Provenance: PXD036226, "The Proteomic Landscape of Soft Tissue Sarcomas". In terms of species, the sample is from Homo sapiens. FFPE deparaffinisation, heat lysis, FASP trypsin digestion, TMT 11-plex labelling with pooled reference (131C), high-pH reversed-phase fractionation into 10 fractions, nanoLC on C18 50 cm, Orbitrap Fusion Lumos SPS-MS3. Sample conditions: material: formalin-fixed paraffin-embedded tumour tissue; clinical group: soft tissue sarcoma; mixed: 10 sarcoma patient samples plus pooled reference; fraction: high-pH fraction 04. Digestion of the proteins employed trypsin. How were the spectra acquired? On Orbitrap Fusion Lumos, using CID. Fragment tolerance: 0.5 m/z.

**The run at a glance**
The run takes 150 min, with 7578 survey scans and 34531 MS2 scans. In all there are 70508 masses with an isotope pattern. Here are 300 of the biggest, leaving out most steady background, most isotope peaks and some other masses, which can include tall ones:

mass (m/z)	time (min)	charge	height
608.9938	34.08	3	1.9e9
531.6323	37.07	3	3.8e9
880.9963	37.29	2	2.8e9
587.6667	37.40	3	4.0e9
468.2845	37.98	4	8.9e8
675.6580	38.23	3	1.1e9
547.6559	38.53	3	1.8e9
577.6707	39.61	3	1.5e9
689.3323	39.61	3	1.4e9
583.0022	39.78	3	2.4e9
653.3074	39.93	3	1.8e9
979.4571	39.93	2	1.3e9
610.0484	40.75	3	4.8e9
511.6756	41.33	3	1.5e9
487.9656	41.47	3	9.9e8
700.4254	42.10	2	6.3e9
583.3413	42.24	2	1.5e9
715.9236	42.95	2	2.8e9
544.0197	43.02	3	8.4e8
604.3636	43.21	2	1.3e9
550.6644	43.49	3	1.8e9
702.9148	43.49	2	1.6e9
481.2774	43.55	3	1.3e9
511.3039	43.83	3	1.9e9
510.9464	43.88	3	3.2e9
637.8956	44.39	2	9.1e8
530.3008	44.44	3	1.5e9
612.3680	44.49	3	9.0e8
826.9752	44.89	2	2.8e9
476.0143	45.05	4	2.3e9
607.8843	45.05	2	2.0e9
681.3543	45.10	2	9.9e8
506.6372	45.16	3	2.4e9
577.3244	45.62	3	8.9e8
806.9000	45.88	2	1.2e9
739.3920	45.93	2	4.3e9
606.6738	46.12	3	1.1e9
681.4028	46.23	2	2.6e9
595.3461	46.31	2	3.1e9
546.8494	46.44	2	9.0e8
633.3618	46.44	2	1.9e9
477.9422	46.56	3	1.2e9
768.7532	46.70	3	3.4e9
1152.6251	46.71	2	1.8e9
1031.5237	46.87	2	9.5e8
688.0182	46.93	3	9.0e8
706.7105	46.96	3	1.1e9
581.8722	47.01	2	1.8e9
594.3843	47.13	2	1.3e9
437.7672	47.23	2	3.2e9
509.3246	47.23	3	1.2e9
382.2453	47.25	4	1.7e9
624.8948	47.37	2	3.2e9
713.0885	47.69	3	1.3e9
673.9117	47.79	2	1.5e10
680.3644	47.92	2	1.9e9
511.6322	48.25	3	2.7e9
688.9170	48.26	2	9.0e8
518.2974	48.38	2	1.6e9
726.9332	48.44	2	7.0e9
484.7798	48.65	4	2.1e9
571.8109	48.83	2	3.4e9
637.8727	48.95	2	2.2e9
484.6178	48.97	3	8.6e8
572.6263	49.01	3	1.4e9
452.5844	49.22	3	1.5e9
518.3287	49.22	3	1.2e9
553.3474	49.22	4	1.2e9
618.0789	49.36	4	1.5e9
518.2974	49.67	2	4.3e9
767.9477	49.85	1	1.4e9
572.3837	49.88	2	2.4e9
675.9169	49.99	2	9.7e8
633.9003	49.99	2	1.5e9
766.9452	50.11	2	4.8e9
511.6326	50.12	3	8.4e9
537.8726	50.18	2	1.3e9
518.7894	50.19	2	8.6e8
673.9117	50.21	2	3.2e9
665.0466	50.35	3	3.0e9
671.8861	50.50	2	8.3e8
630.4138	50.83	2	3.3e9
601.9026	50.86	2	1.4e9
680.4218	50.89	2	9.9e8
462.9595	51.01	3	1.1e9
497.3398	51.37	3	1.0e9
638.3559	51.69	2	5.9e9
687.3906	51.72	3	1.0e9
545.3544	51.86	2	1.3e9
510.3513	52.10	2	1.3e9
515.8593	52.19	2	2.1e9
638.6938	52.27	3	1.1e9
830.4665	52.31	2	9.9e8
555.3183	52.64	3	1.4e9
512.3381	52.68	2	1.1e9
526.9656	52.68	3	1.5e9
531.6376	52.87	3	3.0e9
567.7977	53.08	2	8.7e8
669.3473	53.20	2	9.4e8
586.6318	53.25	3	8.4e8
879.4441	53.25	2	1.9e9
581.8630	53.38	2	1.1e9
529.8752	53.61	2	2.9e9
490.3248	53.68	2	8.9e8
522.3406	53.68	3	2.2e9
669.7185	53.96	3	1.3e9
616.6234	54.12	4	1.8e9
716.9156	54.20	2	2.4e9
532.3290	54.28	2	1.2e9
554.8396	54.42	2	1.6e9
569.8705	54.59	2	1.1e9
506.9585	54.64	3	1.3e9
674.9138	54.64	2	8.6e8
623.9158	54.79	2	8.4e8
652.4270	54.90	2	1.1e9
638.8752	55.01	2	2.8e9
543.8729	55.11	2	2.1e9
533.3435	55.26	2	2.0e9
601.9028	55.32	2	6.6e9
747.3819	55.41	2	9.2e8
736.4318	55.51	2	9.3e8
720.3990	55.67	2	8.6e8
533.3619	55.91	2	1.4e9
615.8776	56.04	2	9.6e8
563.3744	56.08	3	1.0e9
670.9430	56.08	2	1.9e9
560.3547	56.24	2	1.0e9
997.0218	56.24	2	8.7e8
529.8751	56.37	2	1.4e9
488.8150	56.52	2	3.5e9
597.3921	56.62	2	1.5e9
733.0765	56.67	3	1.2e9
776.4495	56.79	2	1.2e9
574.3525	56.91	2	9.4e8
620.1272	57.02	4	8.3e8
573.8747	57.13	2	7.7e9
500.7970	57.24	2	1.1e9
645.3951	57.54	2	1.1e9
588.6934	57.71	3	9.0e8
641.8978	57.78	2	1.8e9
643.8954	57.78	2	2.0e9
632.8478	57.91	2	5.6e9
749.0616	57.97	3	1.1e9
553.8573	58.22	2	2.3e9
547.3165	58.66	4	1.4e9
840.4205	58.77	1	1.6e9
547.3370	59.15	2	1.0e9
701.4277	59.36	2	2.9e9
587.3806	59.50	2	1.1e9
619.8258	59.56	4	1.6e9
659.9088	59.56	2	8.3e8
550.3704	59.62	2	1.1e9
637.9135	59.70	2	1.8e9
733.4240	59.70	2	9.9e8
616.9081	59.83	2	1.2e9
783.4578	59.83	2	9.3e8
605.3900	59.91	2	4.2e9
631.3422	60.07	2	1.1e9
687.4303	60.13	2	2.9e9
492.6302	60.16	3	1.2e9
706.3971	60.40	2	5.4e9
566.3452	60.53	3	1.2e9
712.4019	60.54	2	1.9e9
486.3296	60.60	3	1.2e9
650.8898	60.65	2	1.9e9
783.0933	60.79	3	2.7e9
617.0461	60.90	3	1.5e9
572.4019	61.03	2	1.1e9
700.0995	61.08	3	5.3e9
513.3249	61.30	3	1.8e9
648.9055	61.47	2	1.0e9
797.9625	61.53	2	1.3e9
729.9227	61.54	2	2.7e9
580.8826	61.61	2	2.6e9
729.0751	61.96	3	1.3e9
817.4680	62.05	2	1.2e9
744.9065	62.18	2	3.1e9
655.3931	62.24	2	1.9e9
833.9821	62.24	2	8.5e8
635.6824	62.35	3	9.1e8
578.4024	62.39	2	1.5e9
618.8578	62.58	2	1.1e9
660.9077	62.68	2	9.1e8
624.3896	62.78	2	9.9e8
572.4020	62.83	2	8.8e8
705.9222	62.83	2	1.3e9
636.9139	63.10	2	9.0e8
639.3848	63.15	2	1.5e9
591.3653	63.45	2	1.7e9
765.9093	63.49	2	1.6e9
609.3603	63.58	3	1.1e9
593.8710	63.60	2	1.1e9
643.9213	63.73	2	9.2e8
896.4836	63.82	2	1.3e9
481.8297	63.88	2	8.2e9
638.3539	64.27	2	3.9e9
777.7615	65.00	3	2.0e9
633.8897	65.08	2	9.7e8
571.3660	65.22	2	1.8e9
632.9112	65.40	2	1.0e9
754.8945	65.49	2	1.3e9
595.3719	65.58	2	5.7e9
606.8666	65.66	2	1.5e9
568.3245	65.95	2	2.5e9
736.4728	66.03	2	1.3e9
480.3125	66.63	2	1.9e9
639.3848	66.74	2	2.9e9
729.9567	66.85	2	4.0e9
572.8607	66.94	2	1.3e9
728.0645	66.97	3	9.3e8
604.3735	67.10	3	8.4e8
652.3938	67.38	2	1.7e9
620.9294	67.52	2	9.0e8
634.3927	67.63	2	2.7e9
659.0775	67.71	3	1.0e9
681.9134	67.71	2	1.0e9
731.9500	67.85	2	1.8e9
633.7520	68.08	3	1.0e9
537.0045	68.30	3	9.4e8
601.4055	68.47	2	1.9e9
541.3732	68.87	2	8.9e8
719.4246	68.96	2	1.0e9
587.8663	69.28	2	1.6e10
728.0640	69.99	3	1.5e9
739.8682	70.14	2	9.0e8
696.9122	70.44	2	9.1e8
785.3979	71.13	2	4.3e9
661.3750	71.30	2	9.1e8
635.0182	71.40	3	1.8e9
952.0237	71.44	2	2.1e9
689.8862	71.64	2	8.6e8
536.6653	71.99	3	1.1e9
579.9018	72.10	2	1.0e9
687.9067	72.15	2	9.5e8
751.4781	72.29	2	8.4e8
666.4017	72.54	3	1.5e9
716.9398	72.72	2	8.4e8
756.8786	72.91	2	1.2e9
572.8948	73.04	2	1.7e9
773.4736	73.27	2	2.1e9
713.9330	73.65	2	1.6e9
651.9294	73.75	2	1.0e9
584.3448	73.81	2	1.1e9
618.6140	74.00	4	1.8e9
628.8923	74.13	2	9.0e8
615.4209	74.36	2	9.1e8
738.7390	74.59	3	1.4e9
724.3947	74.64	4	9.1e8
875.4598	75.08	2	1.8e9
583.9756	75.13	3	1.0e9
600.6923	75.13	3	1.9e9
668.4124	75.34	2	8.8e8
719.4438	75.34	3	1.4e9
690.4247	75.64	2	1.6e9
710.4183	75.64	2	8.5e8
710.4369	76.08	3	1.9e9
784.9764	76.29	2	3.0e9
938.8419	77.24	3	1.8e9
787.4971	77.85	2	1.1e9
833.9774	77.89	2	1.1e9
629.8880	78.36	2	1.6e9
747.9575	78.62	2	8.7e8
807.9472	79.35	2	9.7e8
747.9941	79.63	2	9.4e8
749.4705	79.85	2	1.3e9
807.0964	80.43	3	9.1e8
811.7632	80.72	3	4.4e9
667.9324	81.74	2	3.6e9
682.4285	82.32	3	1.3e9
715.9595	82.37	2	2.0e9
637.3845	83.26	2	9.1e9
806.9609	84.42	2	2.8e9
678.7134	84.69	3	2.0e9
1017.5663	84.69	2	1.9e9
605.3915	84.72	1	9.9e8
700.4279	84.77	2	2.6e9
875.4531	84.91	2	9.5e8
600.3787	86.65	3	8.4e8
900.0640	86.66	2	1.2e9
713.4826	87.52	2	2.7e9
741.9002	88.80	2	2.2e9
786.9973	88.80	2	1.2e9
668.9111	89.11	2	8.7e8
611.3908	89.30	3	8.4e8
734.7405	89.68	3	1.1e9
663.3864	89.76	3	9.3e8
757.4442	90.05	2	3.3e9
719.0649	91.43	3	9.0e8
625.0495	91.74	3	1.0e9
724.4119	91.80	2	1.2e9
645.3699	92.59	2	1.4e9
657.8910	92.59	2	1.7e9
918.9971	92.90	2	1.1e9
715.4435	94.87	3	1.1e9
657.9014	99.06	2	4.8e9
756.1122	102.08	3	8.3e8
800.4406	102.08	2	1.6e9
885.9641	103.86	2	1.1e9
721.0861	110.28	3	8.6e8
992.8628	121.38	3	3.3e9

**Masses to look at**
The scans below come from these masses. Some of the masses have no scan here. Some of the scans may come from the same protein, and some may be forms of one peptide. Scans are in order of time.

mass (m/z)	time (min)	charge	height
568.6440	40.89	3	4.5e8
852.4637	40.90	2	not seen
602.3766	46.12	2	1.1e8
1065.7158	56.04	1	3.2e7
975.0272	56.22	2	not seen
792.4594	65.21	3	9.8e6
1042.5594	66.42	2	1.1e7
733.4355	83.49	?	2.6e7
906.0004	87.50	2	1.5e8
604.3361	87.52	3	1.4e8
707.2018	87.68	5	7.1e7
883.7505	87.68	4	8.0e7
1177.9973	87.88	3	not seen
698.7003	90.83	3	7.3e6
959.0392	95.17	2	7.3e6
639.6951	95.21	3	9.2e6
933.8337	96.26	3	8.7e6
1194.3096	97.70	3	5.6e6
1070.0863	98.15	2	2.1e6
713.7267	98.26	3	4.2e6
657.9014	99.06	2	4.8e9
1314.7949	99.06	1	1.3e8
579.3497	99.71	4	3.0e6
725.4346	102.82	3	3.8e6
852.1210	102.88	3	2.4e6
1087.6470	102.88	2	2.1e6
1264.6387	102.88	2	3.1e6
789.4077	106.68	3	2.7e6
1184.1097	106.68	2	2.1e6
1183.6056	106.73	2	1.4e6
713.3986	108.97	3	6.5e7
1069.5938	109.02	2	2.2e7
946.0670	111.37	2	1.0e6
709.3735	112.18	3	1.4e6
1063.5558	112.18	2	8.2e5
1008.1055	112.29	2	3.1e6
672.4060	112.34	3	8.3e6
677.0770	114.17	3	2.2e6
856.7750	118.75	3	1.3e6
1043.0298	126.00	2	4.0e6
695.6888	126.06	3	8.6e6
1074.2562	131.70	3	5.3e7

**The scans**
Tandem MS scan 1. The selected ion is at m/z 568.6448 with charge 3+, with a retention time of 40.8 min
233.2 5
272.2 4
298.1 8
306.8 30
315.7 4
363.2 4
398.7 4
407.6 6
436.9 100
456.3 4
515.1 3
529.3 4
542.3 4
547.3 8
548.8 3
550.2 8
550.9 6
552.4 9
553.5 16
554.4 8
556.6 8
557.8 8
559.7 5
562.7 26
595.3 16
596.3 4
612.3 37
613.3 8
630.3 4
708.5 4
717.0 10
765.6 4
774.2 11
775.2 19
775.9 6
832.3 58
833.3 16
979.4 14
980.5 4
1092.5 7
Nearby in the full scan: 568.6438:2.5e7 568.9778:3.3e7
Interpretation: [TMT6plex]-NQGTSDFLPSRPR
Confidence in the match: 99%
Competing matches: nothing close
Peaks accounted for:
272.2 y2
306.8 y5 2+
363.2 y6 2+
436.9 y7 2+
515.1 y4
529.3 b3
562.7 p-H2O 3+
595.3 b9 2+ or y5-NH3
612.3 y5
630.3 b4
717.0 b11 2+
765.6 b12 2+
832.3 b6
833.3 b6 isotope
979.4 b7
980.5 b7 isotope
1092.5 b8

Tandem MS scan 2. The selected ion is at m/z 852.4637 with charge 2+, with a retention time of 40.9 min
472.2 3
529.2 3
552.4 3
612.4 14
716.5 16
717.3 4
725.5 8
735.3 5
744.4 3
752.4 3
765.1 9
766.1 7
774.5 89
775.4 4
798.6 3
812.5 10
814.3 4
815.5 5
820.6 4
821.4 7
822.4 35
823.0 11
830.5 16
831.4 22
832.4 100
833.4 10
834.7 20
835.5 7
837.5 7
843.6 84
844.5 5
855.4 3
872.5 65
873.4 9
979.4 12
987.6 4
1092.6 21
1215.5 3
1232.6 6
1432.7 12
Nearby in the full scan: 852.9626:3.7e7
The same neutral mass as scan 1, at another charge and at about the same time. Recurring here: scan 1's b3, b6, b7, b8 and y5.
Interpretation: [TMT6plex]-NQGTSDFLPSRPR
Confidence in the match: 99%
Competing matches: nothing close
Peaks accounted for:
472.2 b2
529.2 b3
612.4 y5
725.5 y6
814.3 b6-H2O
815.5 b6-NH3
832.4 b6
833.4 b6 isotope
843.6 p-H2O 2+
855.4 y7-NH3
872.5 y7
873.4 y7 isotope
979.4 b7
987.6 y8
1092.6 b8
1232.6 y11
1432.7 b11

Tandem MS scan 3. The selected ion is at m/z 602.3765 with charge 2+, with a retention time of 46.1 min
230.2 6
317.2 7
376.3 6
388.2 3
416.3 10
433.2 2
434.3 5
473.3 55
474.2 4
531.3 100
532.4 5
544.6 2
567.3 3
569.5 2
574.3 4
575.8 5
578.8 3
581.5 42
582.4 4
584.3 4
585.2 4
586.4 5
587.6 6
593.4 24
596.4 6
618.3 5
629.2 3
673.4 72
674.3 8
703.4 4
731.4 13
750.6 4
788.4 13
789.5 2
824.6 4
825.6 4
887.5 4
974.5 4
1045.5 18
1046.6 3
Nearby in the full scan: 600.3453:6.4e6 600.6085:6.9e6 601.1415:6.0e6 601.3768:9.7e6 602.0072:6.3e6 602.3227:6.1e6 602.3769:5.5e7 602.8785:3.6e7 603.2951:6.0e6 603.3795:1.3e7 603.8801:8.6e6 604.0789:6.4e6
Interpretation: [TMT6plex]-SVDSIPK[TMT6plex]
Confidence in the match: 99%
Competing matches: nothing close
Peaks accounted for:
317.2 b1
376.3 y1
388.2 a2
416.3 b2
473.3 y2
474.2 y2 isotope
531.3 b3
532.4 b3 isotope
586.4 y3
593.4 p-H2O 2+
618.3 b4
673.4 y4
674.3 y4 isotope
703.4 a5
731.4 b5
788.4 y5
789.5 y5 isotope
887.5 y6

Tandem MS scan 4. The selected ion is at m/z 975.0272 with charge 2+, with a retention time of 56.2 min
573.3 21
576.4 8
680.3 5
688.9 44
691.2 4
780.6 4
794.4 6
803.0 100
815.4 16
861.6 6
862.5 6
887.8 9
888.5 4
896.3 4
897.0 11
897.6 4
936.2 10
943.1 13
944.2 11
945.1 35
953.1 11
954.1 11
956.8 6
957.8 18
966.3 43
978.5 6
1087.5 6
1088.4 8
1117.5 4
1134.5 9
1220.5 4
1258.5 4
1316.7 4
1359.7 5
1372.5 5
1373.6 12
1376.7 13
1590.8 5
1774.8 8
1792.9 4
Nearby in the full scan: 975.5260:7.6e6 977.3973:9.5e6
Interpretation: [TMT6plex]-N[Deamidated]LDIERPTYTNLNR
Confidence in the match: 90%
Competing matches: nothing close
Peaks accounted for:
573.3 b3
688.9 y11 2+
803.0 y13 2+
815.4 b5
887.8 b13 2+
966.3 p-H2O 2+
978.5 y8
1117.5 y9-NH3
1134.5 y9
1359.7 y11-NH3
1376.7 y11
1774.8 b13

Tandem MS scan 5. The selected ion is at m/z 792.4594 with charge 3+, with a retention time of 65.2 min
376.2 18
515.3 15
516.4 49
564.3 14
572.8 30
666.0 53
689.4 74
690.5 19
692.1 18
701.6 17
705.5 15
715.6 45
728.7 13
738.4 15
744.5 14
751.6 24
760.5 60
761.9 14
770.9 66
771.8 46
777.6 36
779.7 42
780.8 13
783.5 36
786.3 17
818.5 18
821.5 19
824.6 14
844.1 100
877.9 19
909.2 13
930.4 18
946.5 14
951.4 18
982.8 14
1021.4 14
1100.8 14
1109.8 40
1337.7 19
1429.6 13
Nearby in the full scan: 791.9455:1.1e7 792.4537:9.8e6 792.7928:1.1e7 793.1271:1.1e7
Interpretation: [TMT6plex]-VTEK[TMT6plex]DIWVQEPESK[TMT6plex]
Confidence in the match: 99%
Competing matches: nothing close
Peaks accounted for:
376.2 y1
516.4 b5 2+
572.8 b6 2+
666.0 b7 2+
689.4 y4
690.5 y4 isotope
715.6 b8 2+
779.7 b9 2+
818.5 y5
844.1 b10 2+
909.2 y11 2+
946.5 y6
1429.6 b8

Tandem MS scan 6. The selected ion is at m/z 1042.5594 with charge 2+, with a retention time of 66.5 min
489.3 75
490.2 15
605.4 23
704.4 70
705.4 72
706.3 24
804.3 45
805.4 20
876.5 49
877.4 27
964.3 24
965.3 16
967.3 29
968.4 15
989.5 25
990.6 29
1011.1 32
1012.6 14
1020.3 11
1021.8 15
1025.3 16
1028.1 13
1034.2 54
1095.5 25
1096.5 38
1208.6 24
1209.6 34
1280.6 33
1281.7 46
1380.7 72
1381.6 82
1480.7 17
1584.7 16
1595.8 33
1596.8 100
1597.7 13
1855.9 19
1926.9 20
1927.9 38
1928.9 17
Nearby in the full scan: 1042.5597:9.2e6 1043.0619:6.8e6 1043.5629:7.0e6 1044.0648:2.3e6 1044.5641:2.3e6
Interpretation: none found

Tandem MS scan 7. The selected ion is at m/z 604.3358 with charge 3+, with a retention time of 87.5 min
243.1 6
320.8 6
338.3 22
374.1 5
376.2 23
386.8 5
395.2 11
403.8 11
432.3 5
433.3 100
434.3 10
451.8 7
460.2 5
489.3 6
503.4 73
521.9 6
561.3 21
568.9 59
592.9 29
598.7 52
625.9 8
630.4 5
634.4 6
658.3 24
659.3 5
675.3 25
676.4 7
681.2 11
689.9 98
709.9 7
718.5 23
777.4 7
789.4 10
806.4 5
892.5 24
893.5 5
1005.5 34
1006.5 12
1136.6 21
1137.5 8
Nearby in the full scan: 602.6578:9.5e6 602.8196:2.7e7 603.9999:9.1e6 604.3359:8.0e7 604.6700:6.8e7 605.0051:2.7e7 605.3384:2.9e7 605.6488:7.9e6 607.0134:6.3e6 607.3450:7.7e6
Interpretation: [TMT6plex]-ISEAFDLMNQGK[TMT6plex]
Confidence in the match: 99%
Competing matches: nothing close
Peaks accounted for:
338.3 y4 2+
376.2 y1
403.8 y5 2+
433.3 y2
434.3 y2 isotope
460.2 y6 2+
503.4 b7 2+
561.3 y3
568.9 b8 2+
598.7 p-H2O 3+
625.9 b9 2+
630.4 b4
658.3 y4-NH3
659.3 y4-NH3 isotope
675.3 y4
676.4 y4 isotope
689.9 b10 2+
718.5 b11 2+
777.4 b5
789.4 y5-NH3
806.4 y5
892.5 b6
893.5 b6 isotope
1005.5 b7
1006.5 b7 isotope
1136.6 b8
1137.5 b8 isotope

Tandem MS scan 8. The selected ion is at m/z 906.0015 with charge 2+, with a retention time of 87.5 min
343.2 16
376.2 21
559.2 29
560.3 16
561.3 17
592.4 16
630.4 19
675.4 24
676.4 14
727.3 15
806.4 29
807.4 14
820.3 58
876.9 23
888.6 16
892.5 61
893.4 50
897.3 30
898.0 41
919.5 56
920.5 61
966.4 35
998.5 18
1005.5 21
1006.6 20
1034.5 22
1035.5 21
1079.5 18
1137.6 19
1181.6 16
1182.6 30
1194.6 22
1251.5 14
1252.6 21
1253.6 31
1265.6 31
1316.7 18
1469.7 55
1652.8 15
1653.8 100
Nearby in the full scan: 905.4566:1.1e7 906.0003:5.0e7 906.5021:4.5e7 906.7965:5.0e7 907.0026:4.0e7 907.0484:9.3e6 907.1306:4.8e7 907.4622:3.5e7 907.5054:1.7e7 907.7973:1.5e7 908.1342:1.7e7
The same neutral mass as scan 7, at another charge and at about the same time. The peaks in common include that scan's b4, b6, b7, y1, y3, y4 and y5.
Interpretation: [TMT6plex]-ISEAFDLMNQGK[TMT6plex]
Confidence in the match: 99%
Competing matches: nothing close
Peaks accounted for:
343.2 b1
376.2 y1
559.2 b3
561.3 y3
630.4 b4
675.4 y4
676.4 y4 isotope
806.4 y5
807.4 y5 isotope
892.5 b6
897.3 p-H2O 2+
898.0 p-NH3 2+
919.5 y6
1005.5 b7
1034.5 y7
1181.6 y8
1252.6 y9

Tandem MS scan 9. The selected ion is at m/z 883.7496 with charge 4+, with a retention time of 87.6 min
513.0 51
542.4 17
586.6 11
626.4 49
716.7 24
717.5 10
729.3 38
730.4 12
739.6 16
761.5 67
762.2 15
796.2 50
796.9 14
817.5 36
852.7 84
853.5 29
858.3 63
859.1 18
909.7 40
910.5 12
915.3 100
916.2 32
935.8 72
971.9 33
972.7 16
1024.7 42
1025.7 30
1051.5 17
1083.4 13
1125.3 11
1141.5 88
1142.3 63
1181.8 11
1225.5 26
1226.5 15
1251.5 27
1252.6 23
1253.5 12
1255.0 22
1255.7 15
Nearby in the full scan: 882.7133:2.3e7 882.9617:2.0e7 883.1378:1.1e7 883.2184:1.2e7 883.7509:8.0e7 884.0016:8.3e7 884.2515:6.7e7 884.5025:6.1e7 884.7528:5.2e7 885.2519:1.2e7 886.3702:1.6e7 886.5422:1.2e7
Interpretation: [TMT6plex]-THTC[Carbamidomethyl]PPC[Carbamidomethyl]PAPELLGGPSVFLFPPK[TMT6plex]PK[TMT6plex]
Confidence in the match: 90%
Competing matches: nothing close
Peaks accounted for:
513.0 y5 2+
542.4 b7 2+
586.6 y6 2+
626.4 b9 2+
716.7 y8 2+
729.3 b4
730.4 b4 isotope
739.6 b11 2+
761.5 y17 3+
796.2 b12 2+
817.5 y19 3+
852.7 b13 2+
858.3 y11 2+
909.7 b15 2+ or y4-H2O
915.3 y13 2+
971.9 y14 2+
1024.7 y5
1025.7 y5 isotope
1083.4 b7
1141.5 y17 2+
1225.5 y19 2+
1251.5 b9
1252.6 b9 isotope
1255.0 b21 2+

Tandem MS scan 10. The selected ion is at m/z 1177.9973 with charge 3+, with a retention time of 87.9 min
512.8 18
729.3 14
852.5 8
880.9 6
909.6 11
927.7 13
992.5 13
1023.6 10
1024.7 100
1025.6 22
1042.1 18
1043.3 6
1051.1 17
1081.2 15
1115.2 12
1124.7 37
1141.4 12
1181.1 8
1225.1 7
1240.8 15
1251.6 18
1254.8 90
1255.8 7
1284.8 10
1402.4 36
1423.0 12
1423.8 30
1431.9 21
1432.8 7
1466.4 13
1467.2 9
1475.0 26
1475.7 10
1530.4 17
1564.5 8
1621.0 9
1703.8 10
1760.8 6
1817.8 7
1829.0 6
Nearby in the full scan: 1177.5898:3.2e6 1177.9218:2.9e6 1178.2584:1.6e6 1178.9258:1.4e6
The same neutral mass as scan 9, at another charge and at about the same time. The peaks in common include that scan's b4, b9, b13 2+, b21 2+, y5, y5 2+, y17 2+ and y19 2+.
Interpretation: [TMT6plex]-THTC[Carbamidomethyl]PPC[Carbamidomethyl]PAPELLGGPSVFLFPPK[TMT6plex]PK[TMT6plex]
Confidence in the match: 90%
Competing matches: nothing close
Peaks accounted for:
512.8 y5 2+
729.3 b4
852.5 b13 2+
880.9 b14 2+
909.6 b15 2+ or y4-H2O
927.7 y4
992.5 b17-H2O 2+
1024.7 y5
1025.6 y5 isotope
1042.1 b18-H2O 2+
1051.1 b18 2+
1124.7 b19 2+
1141.4 y17 2+
1181.1 b20 2+
1225.1 y19 2+
1251.6 b9
1254.8 b21 2+
1284.8 y7
1402.4 y22 2+
1431.9 y8
1432.8 y8 isotope
1530.4 b24 2+
1703.8 b13
1760.8 b14
1817.8 b15
1829.0 y13

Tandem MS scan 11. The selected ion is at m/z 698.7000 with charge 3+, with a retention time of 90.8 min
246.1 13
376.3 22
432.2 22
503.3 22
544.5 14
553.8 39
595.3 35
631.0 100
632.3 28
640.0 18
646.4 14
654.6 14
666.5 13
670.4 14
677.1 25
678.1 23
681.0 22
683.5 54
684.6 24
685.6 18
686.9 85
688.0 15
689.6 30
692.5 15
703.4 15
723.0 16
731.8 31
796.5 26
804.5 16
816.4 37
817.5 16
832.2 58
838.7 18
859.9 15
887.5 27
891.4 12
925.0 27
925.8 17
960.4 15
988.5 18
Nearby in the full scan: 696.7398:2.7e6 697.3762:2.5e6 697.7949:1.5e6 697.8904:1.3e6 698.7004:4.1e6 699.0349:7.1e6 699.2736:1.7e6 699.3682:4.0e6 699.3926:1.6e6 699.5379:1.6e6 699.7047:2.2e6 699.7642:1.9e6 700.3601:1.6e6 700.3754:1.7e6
Interpretation: [TMT6plex]-AVC[Carbamidomethyl]MLSNTTAIAEAWAR
Confidence in the match: 99%
Competing matches: nothing close
Peaks accounted for:
246.1 y2
432.2 y3
503.3 y4
553.8 b8 2+
595.3 b9-H2O 2+
631.0 b10-H2O 2+
632.3 y5
640.0 b10 2+
703.4 y6
723.0 b12-H2O 2+
731.8 b12 2+
796.5 b13 2+
804.5 b5
816.4 y7
817.5 y7 isotope
832.2 b14 2+
887.5 y8
891.4 b6
925.0 b15 2+
960.4 b16 2+
988.5 y9

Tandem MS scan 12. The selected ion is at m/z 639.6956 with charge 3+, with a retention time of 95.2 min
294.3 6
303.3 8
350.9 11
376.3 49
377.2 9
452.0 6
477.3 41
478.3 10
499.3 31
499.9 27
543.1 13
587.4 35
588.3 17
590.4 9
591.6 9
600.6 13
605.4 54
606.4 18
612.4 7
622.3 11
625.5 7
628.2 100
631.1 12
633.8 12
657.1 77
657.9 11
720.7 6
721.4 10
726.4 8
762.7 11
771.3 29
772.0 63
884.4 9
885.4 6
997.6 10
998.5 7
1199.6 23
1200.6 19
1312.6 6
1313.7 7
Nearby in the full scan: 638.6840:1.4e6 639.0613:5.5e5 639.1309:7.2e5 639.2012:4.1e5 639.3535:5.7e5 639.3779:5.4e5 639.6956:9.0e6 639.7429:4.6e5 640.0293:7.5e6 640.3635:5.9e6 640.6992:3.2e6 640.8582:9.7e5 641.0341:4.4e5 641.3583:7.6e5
Interpretation: [TMT6plex]-YFWTGLSDIQTK[TMT6plex]
Confidence in the match: 99%
Competing matches: nothing close
Peaks accounted for:
303.3 y3 2+
376.3 y1
377.2 y1 isotope
477.3 y2
478.3 y2 isotope
499.3 b6 2+
543.1 b7 2+
587.4 y3-H2O or y9-H2O 2+
600.6 b8 2+
605.4 y3
606.4 y3 isotope
633.8 p-H2O 3+
657.1 b9 2+
720.7 b10 2+
726.4 b3
762.7 b11-H2O 2+ or y11 2+
771.3 b11 2+
884.4 b5
885.4 b5 isotope
997.6 b6
998.5 b6 isotope
1199.6 b8
1200.6 b8 isotope
1312.6 b9

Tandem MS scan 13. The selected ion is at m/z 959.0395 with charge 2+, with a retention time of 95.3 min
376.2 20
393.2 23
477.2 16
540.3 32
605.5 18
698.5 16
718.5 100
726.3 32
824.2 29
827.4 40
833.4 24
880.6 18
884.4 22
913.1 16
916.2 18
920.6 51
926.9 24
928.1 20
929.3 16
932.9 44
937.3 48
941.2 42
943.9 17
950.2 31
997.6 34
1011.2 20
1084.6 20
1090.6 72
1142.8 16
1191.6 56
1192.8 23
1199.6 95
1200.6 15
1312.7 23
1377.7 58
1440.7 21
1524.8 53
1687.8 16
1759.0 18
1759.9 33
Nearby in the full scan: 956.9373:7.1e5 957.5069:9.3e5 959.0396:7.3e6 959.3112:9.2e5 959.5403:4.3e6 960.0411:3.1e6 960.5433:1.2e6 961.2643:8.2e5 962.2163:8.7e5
The same neutral mass as scan 12, in a different charge state and at about the same time. Shared peaks include that scan's b3, b5, b6, b8, b9, y1, y2 and y3.
Interpretation: [TMT6plex]-YFWTGLSDIQTK[TMT6plex]
Confidence in the match: 99%
Competing matches: nothing close
Peaks accounted for:
376.2 y1
393.2 b1
477.2 y2
540.3 b2
605.5 y3
698.5 a3
718.5 y4
726.3 b3
827.4 b4
833.4 y5
884.4 b5
920.6 y6
950.2 p-H2O 2+
997.6 b6
1084.6 b7
1090.6 y8
1191.6 y9
1192.8 y9 isotope
1199.6 b8
1200.6 b8 isotope
1312.7 b9
1377.7 y10
1440.7 b10
1524.8 y11

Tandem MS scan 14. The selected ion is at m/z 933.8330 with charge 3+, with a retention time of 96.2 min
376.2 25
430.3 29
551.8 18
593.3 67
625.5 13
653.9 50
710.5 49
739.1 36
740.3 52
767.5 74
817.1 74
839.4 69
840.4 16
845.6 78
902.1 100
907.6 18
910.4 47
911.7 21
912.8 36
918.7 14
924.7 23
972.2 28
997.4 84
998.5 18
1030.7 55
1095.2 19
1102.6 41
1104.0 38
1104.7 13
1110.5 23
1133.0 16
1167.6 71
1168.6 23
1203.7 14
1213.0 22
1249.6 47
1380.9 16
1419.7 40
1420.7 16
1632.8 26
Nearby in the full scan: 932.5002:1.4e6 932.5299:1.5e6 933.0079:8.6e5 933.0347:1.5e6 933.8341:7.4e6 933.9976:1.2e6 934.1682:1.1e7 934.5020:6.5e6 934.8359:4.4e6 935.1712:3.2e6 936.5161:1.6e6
Interpretation: [TMT6plex]-VTPGSTC[Carbamidomethyl]AVFGLGGVGLSAVM[Oxidation]GC[Carbamidomethyl]K[TMT6plex]
Confidence in the match: 99%
Competing matches: nothing close
Peaks accounted for:
376.2 y1
430.3 b2
551.8 b9 2+
593.3 y3
625.5 b10 2+
653.9 b11 2+
710.5 b12 2+
739.1 b13 2+
740.3 y4
767.5 b14 2+
817.1 b15 2+
839.4 y5
840.4 y5 isotope
845.6 b16 2+
902.1 b17 2+
910.4 y6
972.2 b19-H2O 2+
997.4 y7
998.5 y7 isotope
1030.7 b20 2+
1095.2 b21-H2O 2+
1102.6 b9
1104.0 b21 2+
1110.5 y8
1133.0 b22 2+
1167.6 y9
1168.6 y9 isotope
1203.7 b23-H2O 2+
1213.0 b23 2+
1249.6 b10
1380.9 y12
1419.7 b12
1420.7 b12 isotope
1632.8 b15

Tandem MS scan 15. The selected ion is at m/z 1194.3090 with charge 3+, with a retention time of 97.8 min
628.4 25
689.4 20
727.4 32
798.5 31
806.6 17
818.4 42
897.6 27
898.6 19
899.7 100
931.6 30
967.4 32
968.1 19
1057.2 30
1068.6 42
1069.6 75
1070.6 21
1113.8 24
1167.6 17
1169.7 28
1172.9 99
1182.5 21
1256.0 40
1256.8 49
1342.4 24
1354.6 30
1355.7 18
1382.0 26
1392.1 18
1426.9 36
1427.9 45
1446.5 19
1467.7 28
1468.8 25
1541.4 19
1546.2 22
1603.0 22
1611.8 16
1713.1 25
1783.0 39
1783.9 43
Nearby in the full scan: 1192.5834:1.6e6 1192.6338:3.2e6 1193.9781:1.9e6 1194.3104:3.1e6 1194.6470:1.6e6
Interpretation: [TMT6plex]-AAQAGVAVGDWVLSIDGENAGSLTHIEAQNK[TMT6plex] as its M+1 isotope
Confidence in the match: 75%
Competing matches: something else - 25%
Peaks accounted for:
628.4 b5
689.4 y4
727.4 b6
798.5 b7
806.6 y13 2+
818.4 y5
897.6 b8
898.6 b8 isotope
899.7 y15 2+
931.6 y6
1057.2 y18 2+
1068.6 y7
1069.6 b10
1070.6 b10 isotope
1113.8 y19 2+
1169.7 y8
1256.0 y21 2+
1256.8 b24 2+
1342.4 y23 2+
1354.6 b12
1355.7 b12 isotope
1382.0 b26 2+
1392.1 y24 2+
1426.9 y11
1446.5 b27 2+
1467.7 b13 or y26-H2O 2+
1546.2 b29 2+
1603.0 b30 2+
1611.8 y13
1783.0 b16
1783.9 b16 isotope

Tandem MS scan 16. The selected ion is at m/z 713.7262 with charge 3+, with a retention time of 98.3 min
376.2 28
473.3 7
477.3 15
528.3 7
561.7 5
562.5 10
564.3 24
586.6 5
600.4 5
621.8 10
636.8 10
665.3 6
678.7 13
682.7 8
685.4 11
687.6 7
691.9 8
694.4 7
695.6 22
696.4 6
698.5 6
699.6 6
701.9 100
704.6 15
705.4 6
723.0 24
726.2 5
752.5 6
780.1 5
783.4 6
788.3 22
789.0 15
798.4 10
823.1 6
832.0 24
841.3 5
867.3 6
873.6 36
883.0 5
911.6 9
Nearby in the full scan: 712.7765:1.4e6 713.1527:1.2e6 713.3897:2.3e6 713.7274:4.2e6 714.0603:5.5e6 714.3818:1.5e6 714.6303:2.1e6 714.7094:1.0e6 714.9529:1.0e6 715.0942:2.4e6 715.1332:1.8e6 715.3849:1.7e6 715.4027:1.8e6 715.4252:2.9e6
Interpretation: [TMT6plex]-VIN[Deamidated]QILTEMDGMSTK[TMT6plex]
Confidence in the match: 70%
Competing matches: [TMT6plex]-VINQ[Deamidated]ILTEMDGMSTK[TMT6plex] - 25%
Peaks accounted for (first sequence):
376.2 y1
477.3 y2
562.5 b8-H2O 2+
564.3 y3
636.8 b9 2+
685.4 b4 or b10-H2O 2+
694.4 b10 2+
723.0 b11 2+
752.5 y5
788.3 b12 2+
798.4 b5
832.0 b13 2+
867.3 y6
873.6 b14-H2O 2+
911.6 b6

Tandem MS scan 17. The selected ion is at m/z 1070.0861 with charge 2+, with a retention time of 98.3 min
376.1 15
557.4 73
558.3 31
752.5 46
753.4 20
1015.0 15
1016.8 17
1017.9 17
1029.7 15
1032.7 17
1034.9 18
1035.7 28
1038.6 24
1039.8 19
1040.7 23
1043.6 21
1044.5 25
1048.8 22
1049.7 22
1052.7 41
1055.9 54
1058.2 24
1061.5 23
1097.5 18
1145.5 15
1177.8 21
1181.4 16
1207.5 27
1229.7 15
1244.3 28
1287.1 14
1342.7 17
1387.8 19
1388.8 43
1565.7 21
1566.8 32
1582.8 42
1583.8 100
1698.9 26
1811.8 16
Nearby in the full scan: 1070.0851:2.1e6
Interpretation: unassigned

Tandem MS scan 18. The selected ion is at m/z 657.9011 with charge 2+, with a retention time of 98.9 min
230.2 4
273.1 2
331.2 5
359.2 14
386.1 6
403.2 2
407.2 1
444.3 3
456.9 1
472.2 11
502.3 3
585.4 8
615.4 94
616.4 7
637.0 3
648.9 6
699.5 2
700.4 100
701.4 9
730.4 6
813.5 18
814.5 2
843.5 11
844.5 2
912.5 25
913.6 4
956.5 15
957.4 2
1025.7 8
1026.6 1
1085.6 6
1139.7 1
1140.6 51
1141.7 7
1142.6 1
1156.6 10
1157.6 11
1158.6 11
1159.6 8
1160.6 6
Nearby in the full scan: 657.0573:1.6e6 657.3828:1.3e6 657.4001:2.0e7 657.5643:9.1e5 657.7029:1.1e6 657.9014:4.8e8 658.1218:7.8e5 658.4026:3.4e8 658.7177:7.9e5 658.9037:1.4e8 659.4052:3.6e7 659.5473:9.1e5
Interpretation: [TMT6plex]-EIIDLVLDR
Confidence in the match: 99%
Competing matches: nothing close
Peaks accounted for:
273.1 y2-NH3
331.2 a1
359.2 b1
386.1 y3-NH3
403.2 y3
444.3 a2
472.2 b2
502.3 y4
585.4 b3
615.4 y5
616.4 y5 isotope
648.9 p-H2O 2+
700.4 b4
701.4 b4 isotope
730.4 y6
813.5 b5
814.5 b5 isotope
843.5 y7
844.5 y7 isotope
912.5 b6
913.6 b6 isotope
956.5 y8
957.4 y8 isotope
1025.7 b7
1026.6 b7 isotope
1140.6 b8
1141.7 b8 isotope

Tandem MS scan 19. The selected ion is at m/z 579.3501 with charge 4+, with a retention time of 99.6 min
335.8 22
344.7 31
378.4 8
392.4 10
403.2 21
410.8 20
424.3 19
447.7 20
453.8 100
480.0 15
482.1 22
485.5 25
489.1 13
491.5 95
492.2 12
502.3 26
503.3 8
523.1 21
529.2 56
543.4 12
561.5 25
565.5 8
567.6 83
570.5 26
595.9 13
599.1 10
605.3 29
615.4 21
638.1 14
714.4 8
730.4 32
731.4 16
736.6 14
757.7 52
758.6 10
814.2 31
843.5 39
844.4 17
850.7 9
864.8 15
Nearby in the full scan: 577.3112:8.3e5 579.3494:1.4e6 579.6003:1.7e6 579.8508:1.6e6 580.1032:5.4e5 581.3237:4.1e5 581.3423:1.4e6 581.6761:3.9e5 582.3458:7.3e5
Interpretation: not identified

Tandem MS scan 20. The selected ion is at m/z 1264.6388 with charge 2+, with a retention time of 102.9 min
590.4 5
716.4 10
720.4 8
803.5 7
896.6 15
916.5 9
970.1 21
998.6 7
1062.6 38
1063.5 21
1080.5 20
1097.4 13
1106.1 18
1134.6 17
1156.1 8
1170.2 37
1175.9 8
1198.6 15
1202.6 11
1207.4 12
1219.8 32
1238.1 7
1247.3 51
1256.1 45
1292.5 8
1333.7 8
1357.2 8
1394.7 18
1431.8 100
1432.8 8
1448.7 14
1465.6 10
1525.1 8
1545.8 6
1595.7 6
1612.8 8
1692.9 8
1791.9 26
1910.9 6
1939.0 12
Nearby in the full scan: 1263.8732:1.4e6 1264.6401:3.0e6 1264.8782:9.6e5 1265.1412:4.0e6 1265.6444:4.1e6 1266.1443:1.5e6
Interpretation: no peptide assigned

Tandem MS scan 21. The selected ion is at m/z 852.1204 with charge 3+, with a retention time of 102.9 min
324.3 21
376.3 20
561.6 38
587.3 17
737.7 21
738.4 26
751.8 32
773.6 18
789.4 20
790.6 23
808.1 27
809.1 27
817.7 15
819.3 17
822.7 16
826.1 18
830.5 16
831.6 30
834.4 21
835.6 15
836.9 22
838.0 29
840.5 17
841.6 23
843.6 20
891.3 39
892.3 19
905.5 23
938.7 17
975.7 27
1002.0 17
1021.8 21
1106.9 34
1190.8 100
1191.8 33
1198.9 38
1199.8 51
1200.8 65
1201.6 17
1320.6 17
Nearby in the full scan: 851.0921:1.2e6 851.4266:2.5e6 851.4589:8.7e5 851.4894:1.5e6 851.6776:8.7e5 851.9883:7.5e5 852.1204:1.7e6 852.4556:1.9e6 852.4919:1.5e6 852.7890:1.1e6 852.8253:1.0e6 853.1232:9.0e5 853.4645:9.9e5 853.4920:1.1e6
Interpretation: [TMT6plex]-LTSEEFNAIFTFYDK[TMT6plex]DR
Confidence in the match: 90%
Competing matches: nothing close
Peaks accounted for:
324.3 y3 2+
561.6 b8 2+
587.3 y7 2+
738.4 y16 3+
789.4 b5
1106.9 y16 2+
1190.8 b16 2+
1320.6 y8

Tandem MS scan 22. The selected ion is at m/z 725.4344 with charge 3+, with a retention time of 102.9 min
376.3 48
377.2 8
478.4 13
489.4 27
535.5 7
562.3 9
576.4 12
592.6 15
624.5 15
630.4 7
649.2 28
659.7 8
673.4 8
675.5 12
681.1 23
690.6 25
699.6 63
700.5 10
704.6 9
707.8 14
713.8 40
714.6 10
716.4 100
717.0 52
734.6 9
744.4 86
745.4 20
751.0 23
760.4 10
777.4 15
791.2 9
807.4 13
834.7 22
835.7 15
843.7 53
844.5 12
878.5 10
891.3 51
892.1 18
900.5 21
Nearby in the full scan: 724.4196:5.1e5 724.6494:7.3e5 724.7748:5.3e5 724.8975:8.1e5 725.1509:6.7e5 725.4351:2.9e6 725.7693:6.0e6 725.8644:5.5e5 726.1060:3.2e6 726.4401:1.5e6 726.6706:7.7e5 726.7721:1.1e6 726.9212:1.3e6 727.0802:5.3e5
Interpretation: [TMT6plex]-LSLSPEVLDLTSNSLK[TMT6plex]
Confidence in the match: 99%
Competing matches: nothing close
Peaks accounted for:
376.3 y1
377.2 y1 isotope
489.4 y2
576.4 y3
592.6 b9 2+
630.4 b4
649.2 b10 2+
673.4 y4-NH3
690.6 y4 or b11-H2O 2+
699.6 b11 2+
760.4 y5-NH3
777.4 y5
791.2 b13-H2O 2+
834.7 b14-H2O 2+
843.7 b14 2+
878.5 y6
891.3 b15-H2O 2+

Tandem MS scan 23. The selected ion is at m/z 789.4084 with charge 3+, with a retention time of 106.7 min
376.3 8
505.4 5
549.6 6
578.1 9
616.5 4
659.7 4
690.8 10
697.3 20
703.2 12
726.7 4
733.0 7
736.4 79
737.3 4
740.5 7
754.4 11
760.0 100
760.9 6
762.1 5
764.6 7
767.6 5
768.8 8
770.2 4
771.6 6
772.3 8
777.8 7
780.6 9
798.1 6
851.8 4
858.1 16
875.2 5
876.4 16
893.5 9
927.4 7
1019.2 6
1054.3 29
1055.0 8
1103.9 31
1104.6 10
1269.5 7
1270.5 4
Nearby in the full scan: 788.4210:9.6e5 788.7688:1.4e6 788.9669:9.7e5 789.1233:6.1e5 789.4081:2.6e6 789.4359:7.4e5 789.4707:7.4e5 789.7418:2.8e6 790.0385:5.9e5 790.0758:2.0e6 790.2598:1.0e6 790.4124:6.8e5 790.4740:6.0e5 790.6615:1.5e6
Interpretation: [TMT6plex]-FSEFWDLDPEVRPTSAVAA
Confidence in the match: 90%
Competing matches: nothing close
Peaks accounted for:
549.6 y11 2+
754.4 y8-H2O
772.3 y8
798.1 b11 2+
876.4 b12 2+
1054.3 b16 2+
1103.9 b17 2+
1269.5 b8
1270.5 b8 isotope

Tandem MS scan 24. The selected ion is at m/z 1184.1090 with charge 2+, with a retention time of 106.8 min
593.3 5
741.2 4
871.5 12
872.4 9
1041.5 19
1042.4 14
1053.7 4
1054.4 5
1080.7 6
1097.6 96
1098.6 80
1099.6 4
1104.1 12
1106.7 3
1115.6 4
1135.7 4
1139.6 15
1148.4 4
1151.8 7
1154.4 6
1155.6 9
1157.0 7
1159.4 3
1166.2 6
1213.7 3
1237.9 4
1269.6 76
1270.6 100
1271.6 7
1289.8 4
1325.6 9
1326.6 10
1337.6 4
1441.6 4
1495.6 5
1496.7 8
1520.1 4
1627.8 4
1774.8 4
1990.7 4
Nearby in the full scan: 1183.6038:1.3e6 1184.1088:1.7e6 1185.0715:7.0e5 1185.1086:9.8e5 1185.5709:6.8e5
Interpretation: [TMT6plex]-FSEFWDLDPEVRPTSAVAA as its M+1 isotope
Confidence in the match: 90%
Competing matches: nothing close
Peaks accounted for:
593.3 b3
871.5 y9
872.4 y9 isotope
1041.5 b6
1042.4 b6 isotope
1097.6 y11
1098.6 y11 isotope
1139.6 b18 2+
1154.4 b7
1269.6 b8
1325.6 y13
1495.6 b10

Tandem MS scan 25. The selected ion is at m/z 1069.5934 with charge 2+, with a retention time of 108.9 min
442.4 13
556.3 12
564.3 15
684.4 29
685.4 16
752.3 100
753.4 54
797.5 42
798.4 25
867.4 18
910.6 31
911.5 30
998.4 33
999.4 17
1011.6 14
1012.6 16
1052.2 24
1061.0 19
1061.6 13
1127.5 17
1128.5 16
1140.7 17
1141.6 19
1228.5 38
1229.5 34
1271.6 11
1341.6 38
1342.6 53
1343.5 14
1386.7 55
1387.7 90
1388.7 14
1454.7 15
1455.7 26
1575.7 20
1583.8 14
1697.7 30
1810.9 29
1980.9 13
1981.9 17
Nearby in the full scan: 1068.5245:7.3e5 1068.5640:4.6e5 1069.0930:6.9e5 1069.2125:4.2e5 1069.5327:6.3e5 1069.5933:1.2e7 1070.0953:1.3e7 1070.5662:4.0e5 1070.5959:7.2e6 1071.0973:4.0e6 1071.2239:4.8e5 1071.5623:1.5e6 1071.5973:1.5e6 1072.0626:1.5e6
Interpretation: [TMT6plex]-VINQILTEMDGMSTK[TMT6plex]
Confidence in the match: 99%
Competing matches: nothing close
Peaks accounted for:
442.4 b2
556.3 b3
564.3 y3
684.4 b4
685.4 b4 isotope
752.3 y5
753.4 y5 isotope
797.5 b5
798.4 b5 isotope
867.4 y6
910.6 b6
998.4 y7
999.4 y7 isotope
1011.6 b7
1061.6 p-NH3 2+
1127.5 y8
1140.7 b8
1228.5 y9
1229.5 y9 isotope
1271.6 b9
1341.6 y10
1386.7 b10
1454.7 y11

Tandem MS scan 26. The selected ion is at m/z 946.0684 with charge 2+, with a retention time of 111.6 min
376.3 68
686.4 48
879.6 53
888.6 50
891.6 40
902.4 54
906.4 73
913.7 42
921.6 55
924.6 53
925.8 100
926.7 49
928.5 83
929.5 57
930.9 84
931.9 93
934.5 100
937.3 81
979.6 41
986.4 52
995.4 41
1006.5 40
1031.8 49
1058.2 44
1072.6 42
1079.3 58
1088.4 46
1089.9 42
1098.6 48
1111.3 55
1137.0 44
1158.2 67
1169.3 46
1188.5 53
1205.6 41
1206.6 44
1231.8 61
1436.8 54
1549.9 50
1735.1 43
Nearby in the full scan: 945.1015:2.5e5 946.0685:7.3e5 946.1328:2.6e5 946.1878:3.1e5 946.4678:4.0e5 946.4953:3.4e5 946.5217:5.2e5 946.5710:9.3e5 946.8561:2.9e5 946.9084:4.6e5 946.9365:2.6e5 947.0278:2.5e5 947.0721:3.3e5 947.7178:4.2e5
Interpretation: [TMT6plex]-LLTEYGVSVLVLEAR
Confidence in the match: 60%
Competing matches: something else - 40%
Peaks accounted for:
686.4 b4
906.4 b6
937.3 p-H2O 2+
1205.6 y11

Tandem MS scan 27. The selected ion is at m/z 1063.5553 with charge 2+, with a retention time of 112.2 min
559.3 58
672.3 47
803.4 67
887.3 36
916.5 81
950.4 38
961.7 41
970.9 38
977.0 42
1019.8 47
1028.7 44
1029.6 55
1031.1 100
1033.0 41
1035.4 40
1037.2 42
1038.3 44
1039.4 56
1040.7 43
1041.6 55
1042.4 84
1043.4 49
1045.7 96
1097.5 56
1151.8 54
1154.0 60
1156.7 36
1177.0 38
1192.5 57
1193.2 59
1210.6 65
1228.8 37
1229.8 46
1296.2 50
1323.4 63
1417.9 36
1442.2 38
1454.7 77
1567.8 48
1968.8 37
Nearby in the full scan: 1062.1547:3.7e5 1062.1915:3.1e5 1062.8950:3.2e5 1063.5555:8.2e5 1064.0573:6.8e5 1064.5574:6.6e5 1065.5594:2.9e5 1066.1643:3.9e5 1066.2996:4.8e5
Interpretation: [TMT6plex]-SELLMIIQMETQSSMR
Confidence in the match: 90%
Competing matches: nothing close
Peaks accounted for:
559.3 b3
672.3 b4
803.4 b5
916.5 b6
1029.6 b7
1097.5 y9
1210.6 y10
1417.9 b10
1454.7 y12
1567.8 y13

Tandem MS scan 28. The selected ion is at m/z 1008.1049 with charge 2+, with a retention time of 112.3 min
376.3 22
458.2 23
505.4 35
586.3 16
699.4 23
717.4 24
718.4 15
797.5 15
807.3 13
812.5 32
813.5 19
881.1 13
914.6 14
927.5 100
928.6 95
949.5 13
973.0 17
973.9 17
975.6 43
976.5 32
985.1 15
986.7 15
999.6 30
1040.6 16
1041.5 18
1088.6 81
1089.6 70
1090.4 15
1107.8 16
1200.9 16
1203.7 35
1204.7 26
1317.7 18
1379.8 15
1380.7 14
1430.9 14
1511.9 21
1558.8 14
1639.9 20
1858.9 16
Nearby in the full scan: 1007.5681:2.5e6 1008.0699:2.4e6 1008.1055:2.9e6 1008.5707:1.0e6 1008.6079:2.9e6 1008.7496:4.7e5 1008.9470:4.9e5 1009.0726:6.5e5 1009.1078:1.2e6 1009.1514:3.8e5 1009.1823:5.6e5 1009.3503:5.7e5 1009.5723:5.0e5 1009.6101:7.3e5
Interpretation: [TMT6plex]-LDQLIYIPLPDEK[TMT6plex]
Confidence in the match: 99%
Competing matches: nothing close
Peaks accounted for:
376.3 y1
458.2 b2
505.4 y2
586.3 b3
699.4 b4
717.4 y4
812.5 b5
813.5 b5 isotope
927.5 y6
975.6 b6
976.5 b6 isotope
1040.6 y7
1088.6 b7
1089.6 b7 isotope
1203.7 y8
1204.7 y8 isotope
1639.9 b12

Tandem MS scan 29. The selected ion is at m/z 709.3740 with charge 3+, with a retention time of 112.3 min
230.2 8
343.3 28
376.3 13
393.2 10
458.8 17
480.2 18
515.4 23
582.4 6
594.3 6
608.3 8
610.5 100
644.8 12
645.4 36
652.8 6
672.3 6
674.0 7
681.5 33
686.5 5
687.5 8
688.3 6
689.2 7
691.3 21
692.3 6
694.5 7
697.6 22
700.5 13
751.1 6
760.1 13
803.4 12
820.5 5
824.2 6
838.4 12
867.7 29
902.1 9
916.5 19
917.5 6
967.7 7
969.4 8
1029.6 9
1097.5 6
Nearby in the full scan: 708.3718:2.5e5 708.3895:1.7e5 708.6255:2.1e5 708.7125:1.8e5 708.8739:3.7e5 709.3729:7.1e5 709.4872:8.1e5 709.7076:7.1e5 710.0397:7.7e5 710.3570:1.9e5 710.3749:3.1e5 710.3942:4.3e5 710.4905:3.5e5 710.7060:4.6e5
The same neutral mass as scan 27, in a different charge state and at about the same time. Recurring here: scan 27's b4, b5, b6, b7 and y9.
Interpretation: [TMT6plex]-SELLMIIQMETQSSMR
Confidence in the match: 99%
Competing matches: nothing close
Peaks accounted for:
393.2 y3
458.8 b6 2+
480.2 y4
515.4 b7 2+
608.3 y5
644.8 b9 2+
672.3 b4
691.3 y6-H2O
700.5 b10-H2O 2+
751.1 b11-H2O 2+
760.1 b11 2+
803.4 b5
820.5 y7-H2O
824.2 b12 2+
838.4 y7
867.7 b13 2+
902.1 b14-H2O 2+
916.5 b6
917.5 b6 isotope
967.7 b15-H2O 2+
969.4 y8
1029.6 b7
1097.5 y9

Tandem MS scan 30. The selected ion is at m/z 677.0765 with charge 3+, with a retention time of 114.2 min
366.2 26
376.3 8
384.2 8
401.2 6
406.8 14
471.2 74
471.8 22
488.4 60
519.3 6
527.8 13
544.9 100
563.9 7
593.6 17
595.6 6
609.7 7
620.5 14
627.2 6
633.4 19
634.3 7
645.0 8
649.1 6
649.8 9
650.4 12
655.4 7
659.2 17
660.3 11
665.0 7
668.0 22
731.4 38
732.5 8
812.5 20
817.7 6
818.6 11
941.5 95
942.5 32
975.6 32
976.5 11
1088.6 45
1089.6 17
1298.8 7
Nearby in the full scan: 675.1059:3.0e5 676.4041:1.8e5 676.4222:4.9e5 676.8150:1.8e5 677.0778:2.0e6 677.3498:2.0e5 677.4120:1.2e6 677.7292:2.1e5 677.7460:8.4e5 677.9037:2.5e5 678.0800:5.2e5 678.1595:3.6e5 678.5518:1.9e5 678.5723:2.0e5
Against scan 28, the neutral mass is about 14.01 Da heavier. Recurring here: that scan's b5, b6, b7 and y1. Moved by the same mass: scan 28's y2 to 519.3, y4 to 731.4, y6 to 941.5.
Interpretation: [TMT6plex]-LDQLIYIPLPDE[Methyl]K[TMT6plex]
Confidence in the match: 80%
Competing matches: [TMT6plex]-LDQLIYIPLPD[Methyl]EK[TMT6plex] - 10%
Peaks accounted for (first sequence):
366.2 y4 2+
376.3 y1
406.8 b5 2+
471.2 y6 2+
488.4 b6 2+
519.3 y2
527.8 y7 2+
544.9 b7 2+
593.6 b8 2+
609.7 y8 2+
649.8 b9 2+
731.4 y4
732.5 y4 isotope
812.5 b5
818.6 b12-H2O 2+
941.5 y6
942.5 y6 isotope
975.6 b6
976.5 b6 isotope
1088.6 b7
1089.6 b7 isotope
1298.8 b9

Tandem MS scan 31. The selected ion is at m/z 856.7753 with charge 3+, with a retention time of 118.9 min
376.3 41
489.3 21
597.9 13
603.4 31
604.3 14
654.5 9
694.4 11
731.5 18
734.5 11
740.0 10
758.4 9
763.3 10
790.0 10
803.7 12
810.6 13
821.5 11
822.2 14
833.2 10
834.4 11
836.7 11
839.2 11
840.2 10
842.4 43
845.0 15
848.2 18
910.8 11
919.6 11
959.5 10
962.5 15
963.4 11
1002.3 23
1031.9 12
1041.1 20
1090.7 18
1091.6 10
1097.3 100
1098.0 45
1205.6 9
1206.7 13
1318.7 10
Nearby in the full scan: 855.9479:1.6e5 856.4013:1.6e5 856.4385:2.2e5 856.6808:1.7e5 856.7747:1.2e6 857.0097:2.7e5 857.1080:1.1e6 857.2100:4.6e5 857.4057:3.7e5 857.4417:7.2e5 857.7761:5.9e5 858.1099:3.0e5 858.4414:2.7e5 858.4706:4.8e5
Interpretation: [TMT6plex]-C[Carbamidomethyl]C[Carbamidomethyl]LWIQDLC[Carbamidomethyl]MDLQNLK[TMT6plex]
Confidence in the match: 99%
Competing matches: nothing close
Peaks accounted for:
376.3 y1
489.3 y2
603.4 y3
604.3 y3 isotope
731.5 y4
740.0 b9 2+ or y10 2+
919.6 b12 2+
959.5 y6
962.5 b5
963.4 b5 isotope
1090.7 y7
1091.6 y7 isotope
1097.3 b15 2+
1205.6 b7
1318.7 b8

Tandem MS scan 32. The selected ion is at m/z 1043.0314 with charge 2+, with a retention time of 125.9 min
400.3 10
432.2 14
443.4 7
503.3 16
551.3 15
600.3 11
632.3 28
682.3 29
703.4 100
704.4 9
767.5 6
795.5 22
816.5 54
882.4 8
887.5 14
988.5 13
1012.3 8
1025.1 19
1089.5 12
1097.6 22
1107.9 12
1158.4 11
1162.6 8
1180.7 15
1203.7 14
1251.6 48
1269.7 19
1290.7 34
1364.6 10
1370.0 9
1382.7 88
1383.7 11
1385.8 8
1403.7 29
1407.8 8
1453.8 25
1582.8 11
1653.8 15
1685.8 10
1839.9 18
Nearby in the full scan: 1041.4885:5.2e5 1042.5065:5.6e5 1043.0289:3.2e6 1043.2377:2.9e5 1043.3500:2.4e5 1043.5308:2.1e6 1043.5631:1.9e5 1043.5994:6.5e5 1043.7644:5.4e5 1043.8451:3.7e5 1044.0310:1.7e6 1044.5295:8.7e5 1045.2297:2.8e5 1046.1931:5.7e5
Relative to scan 11, this peptide measures about 9.03 Da lighter. Recurring here: scan 11's y3, y4, y5, y6, y7, y8 and y9. Moved by the same mass: scan 11's b5 to 795.5, b6 to 882.4.
Interpretation: [TMT6plex]-AVC[Trioxidation]MLSNTTAIAEAWAR
Confidence in the match: 90%
Competing matches: nothing close
Peaks accounted for:
400.3 b2
432.2 y3
503.3 y4
551.3 b3
632.3 y5
682.3 b4
703.4 y6
704.4 y6 isotope
767.5 a5
795.5 b5
816.5 y7
882.4 b6
887.5 y8
988.5 y9
1089.5 y10
1097.6 b8
1180.7 b9-H2O
1203.7 y11
1251.6 b10-H2O
1269.7 b10
1290.7 y12
1364.6 b11-H2O
1382.7 b11
1383.7 b11 isotope
1385.8 y13-H2O
1403.7 y13
1453.8 b12
1582.8 b13
1653.8 b14
1685.8 y15
1839.9 b15

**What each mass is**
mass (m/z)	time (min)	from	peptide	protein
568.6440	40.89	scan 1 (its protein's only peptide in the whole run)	[TMT6plex]-NQGTSDFLPSRPR	LOX (rests on one peptide)
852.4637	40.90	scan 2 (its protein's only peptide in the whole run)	[TMT6plex]-NQGTSDFLPSRPR	LOX (rests on one peptide)
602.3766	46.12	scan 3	[TMT6plex]-SVDSIPK[TMT6plex]	ADH4
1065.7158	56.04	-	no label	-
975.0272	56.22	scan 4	[TMT6plex]-N[Deamidated]LDIERPTYTNLNR	TUBA1A (or a close relative)
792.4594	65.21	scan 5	[TMT6plex]-VTEK[TMT6plex]DIWVQEPESK[TMT6plex]	MAOA
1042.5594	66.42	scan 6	no label	-
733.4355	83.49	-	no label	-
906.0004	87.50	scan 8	[TMT6plex]-ISEAFDLMNQGK[TMT6plex]	ADH4
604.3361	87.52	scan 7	[TMT6plex]-ISEAFDLMNQGK[TMT6plex]	ADH4
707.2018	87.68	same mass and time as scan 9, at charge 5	[TMT6plex]-THTC[Carbamidomethyl]PPC[Carbamidomethyl]PAPELLGGPSVFLFPPK[TMT6plex]PK[TMT6plex]	Immunoglobulin gamma-1 heavy chain (P0DOX5) (or a close relative)
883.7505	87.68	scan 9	[TMT6plex]-THTC[Carbamidomethyl]PPC[Carbamidomethyl]PAPELLGGPSVFLFPPK[TMT6plex]PK[TMT6plex]	Immunoglobulin gamma-1 heavy chain (P0DOX5) (or a close relative)
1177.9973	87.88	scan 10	[TMT6plex]-THTC[Carbamidomethyl]PPC[Carbamidomethyl]PAPELLGGPSVFLFPPK[TMT6plex]PK[TMT6plex]	Immunoglobulin gamma-1 heavy chain (P0DOX5) (or a close relative)
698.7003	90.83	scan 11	[TMT6plex]-AVC[Carbamidomethyl]MLSNTTAIAEAWAR	TUBA1A (or a close relative)
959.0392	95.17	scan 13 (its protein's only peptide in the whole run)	[TMT6plex]-YFWTGLSDIQTK[TMT6plex]	MRC1 (rests on one peptide)
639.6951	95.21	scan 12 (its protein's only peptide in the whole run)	[TMT6plex]-YFWTGLSDIQTK[TMT6plex]	MRC1 (rests on one peptide)
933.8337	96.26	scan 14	[TMT6plex]-VTPGSTC[Carbamidomethyl]AVFGLGGVGLSAVM[Oxidation]GC[Carbamidomethyl]K[TMT6plex]	ADH4 (or a close relative)
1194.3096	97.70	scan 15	[TMT6plex]-AAQAGVAVGDWVLSIDGENAGSLTHIEAQNK[TMT6plex] as its M+1 isotope (uncertain)	PDLIM7, if the peptide is right
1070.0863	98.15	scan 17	no label	-
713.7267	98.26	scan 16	[TMT6plex]-VIN[Deamidated]QILTEMDGMSTK[TMT6plex] (site uncertain)	VCP
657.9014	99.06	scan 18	[TMT6plex]-EIIDLVLDR	TUBA1A (or a close relative)
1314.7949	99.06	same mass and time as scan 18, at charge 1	[TMT6plex]-EIIDLVLDR	TUBA1A (or a close relative)
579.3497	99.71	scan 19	no label	-
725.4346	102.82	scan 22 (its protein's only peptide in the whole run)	[TMT6plex]-LSLSPEVLDLTSNSLK[TMT6plex]	LAMA3 (rests on one peptide)
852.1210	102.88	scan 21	[TMT6plex]-LTSEEFNAIFTFYDK[TMT6plex]DR	CALB2
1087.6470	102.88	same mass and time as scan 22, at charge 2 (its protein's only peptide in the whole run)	[TMT6plex]-LSLSPEVLDLTSNSLK[TMT6plex]	LAMA3 (rests on one peptide)
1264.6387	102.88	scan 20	no label	-
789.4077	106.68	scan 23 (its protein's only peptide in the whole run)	[TMT6plex]-FSEFWDLDPEVRPTSAVAA	APOC3 (rests on one peptide)
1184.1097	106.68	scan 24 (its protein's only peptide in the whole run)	[TMT6plex]-FSEFWDLDPEVRPTSAVAA as its M+1 isotope	APOC3 (rests on one peptide)
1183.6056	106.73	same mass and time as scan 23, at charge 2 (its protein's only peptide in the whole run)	[TMT6plex]-FSEFWDLDPEVRPTSAVAA	APOC3 (rests on one peptide)
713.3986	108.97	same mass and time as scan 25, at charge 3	[TMT6plex]-VINQILTEMDGMSTK[TMT6plex]	VCP
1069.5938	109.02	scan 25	[TMT6plex]-VINQILTEMDGMSTK[TMT6plex]	VCP
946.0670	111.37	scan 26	[TMT6plex]-LLTEYGVSVLVLEAR (uncertain)	MAOA, if the peptide is right
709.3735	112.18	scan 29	[TMT6plex]-SELLMIIQMETQSSMR	IPO5
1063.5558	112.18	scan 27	[TMT6plex]-SELLMIIQMETQSSMR	IPO5
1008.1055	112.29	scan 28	[TMT6plex]-LDQLIYIPLPDEK[TMT6plex]	VCP
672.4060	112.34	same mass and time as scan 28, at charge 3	[TMT6plex]-LDQLIYIPLPDEK[TMT6plex]	VCP
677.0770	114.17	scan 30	[TMT6plex]-LDQLIYIPLPDE[Methyl]K[TMT6plex] (site uncertain)	VCP
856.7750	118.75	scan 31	[TMT6plex]-C[Carbamidomethyl]C[Carbamidomethyl]LWIQDLC[Carbamidomethyl]MDLQNLK[TMT6plex]	ADSL
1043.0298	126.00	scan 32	[TMT6plex]-AVC[Trioxidation]MLSNTTAIAEAWAR	TUBA1A (or a close relative)
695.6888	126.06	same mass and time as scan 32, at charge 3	[TMT6plex]-AVC[Trioxidation]MLSNTTAIAEAWAR	TUBA1A (or a close relative)
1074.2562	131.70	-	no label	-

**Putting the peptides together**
- Scans 3, 7, 8 and 14: 3 peptides of All-trans-retinol dehydrogenase [NAD(+)] ADH4 (ADH4, P08319). These scans cover residues 195-218, 330-336 and 361-372 of its 380 residues. 1 of the peptides could also come from a close relative.
- Scans 4, 11, 18 and 32: 3 peptides of Tubulin alpha-1A chain (TUBA1A, Q71U36). These scans cover residues 113-121, 216-229 and 374-390 of its 451 residues. Each could also come from a close relative.
- Scans 16, 25, 28 and 30: 2 peptides of Transitional endoplasmic reticulum ATPase (VCP, P55072). These scans cover residues 600-614 and 639-651 of its 806 residues.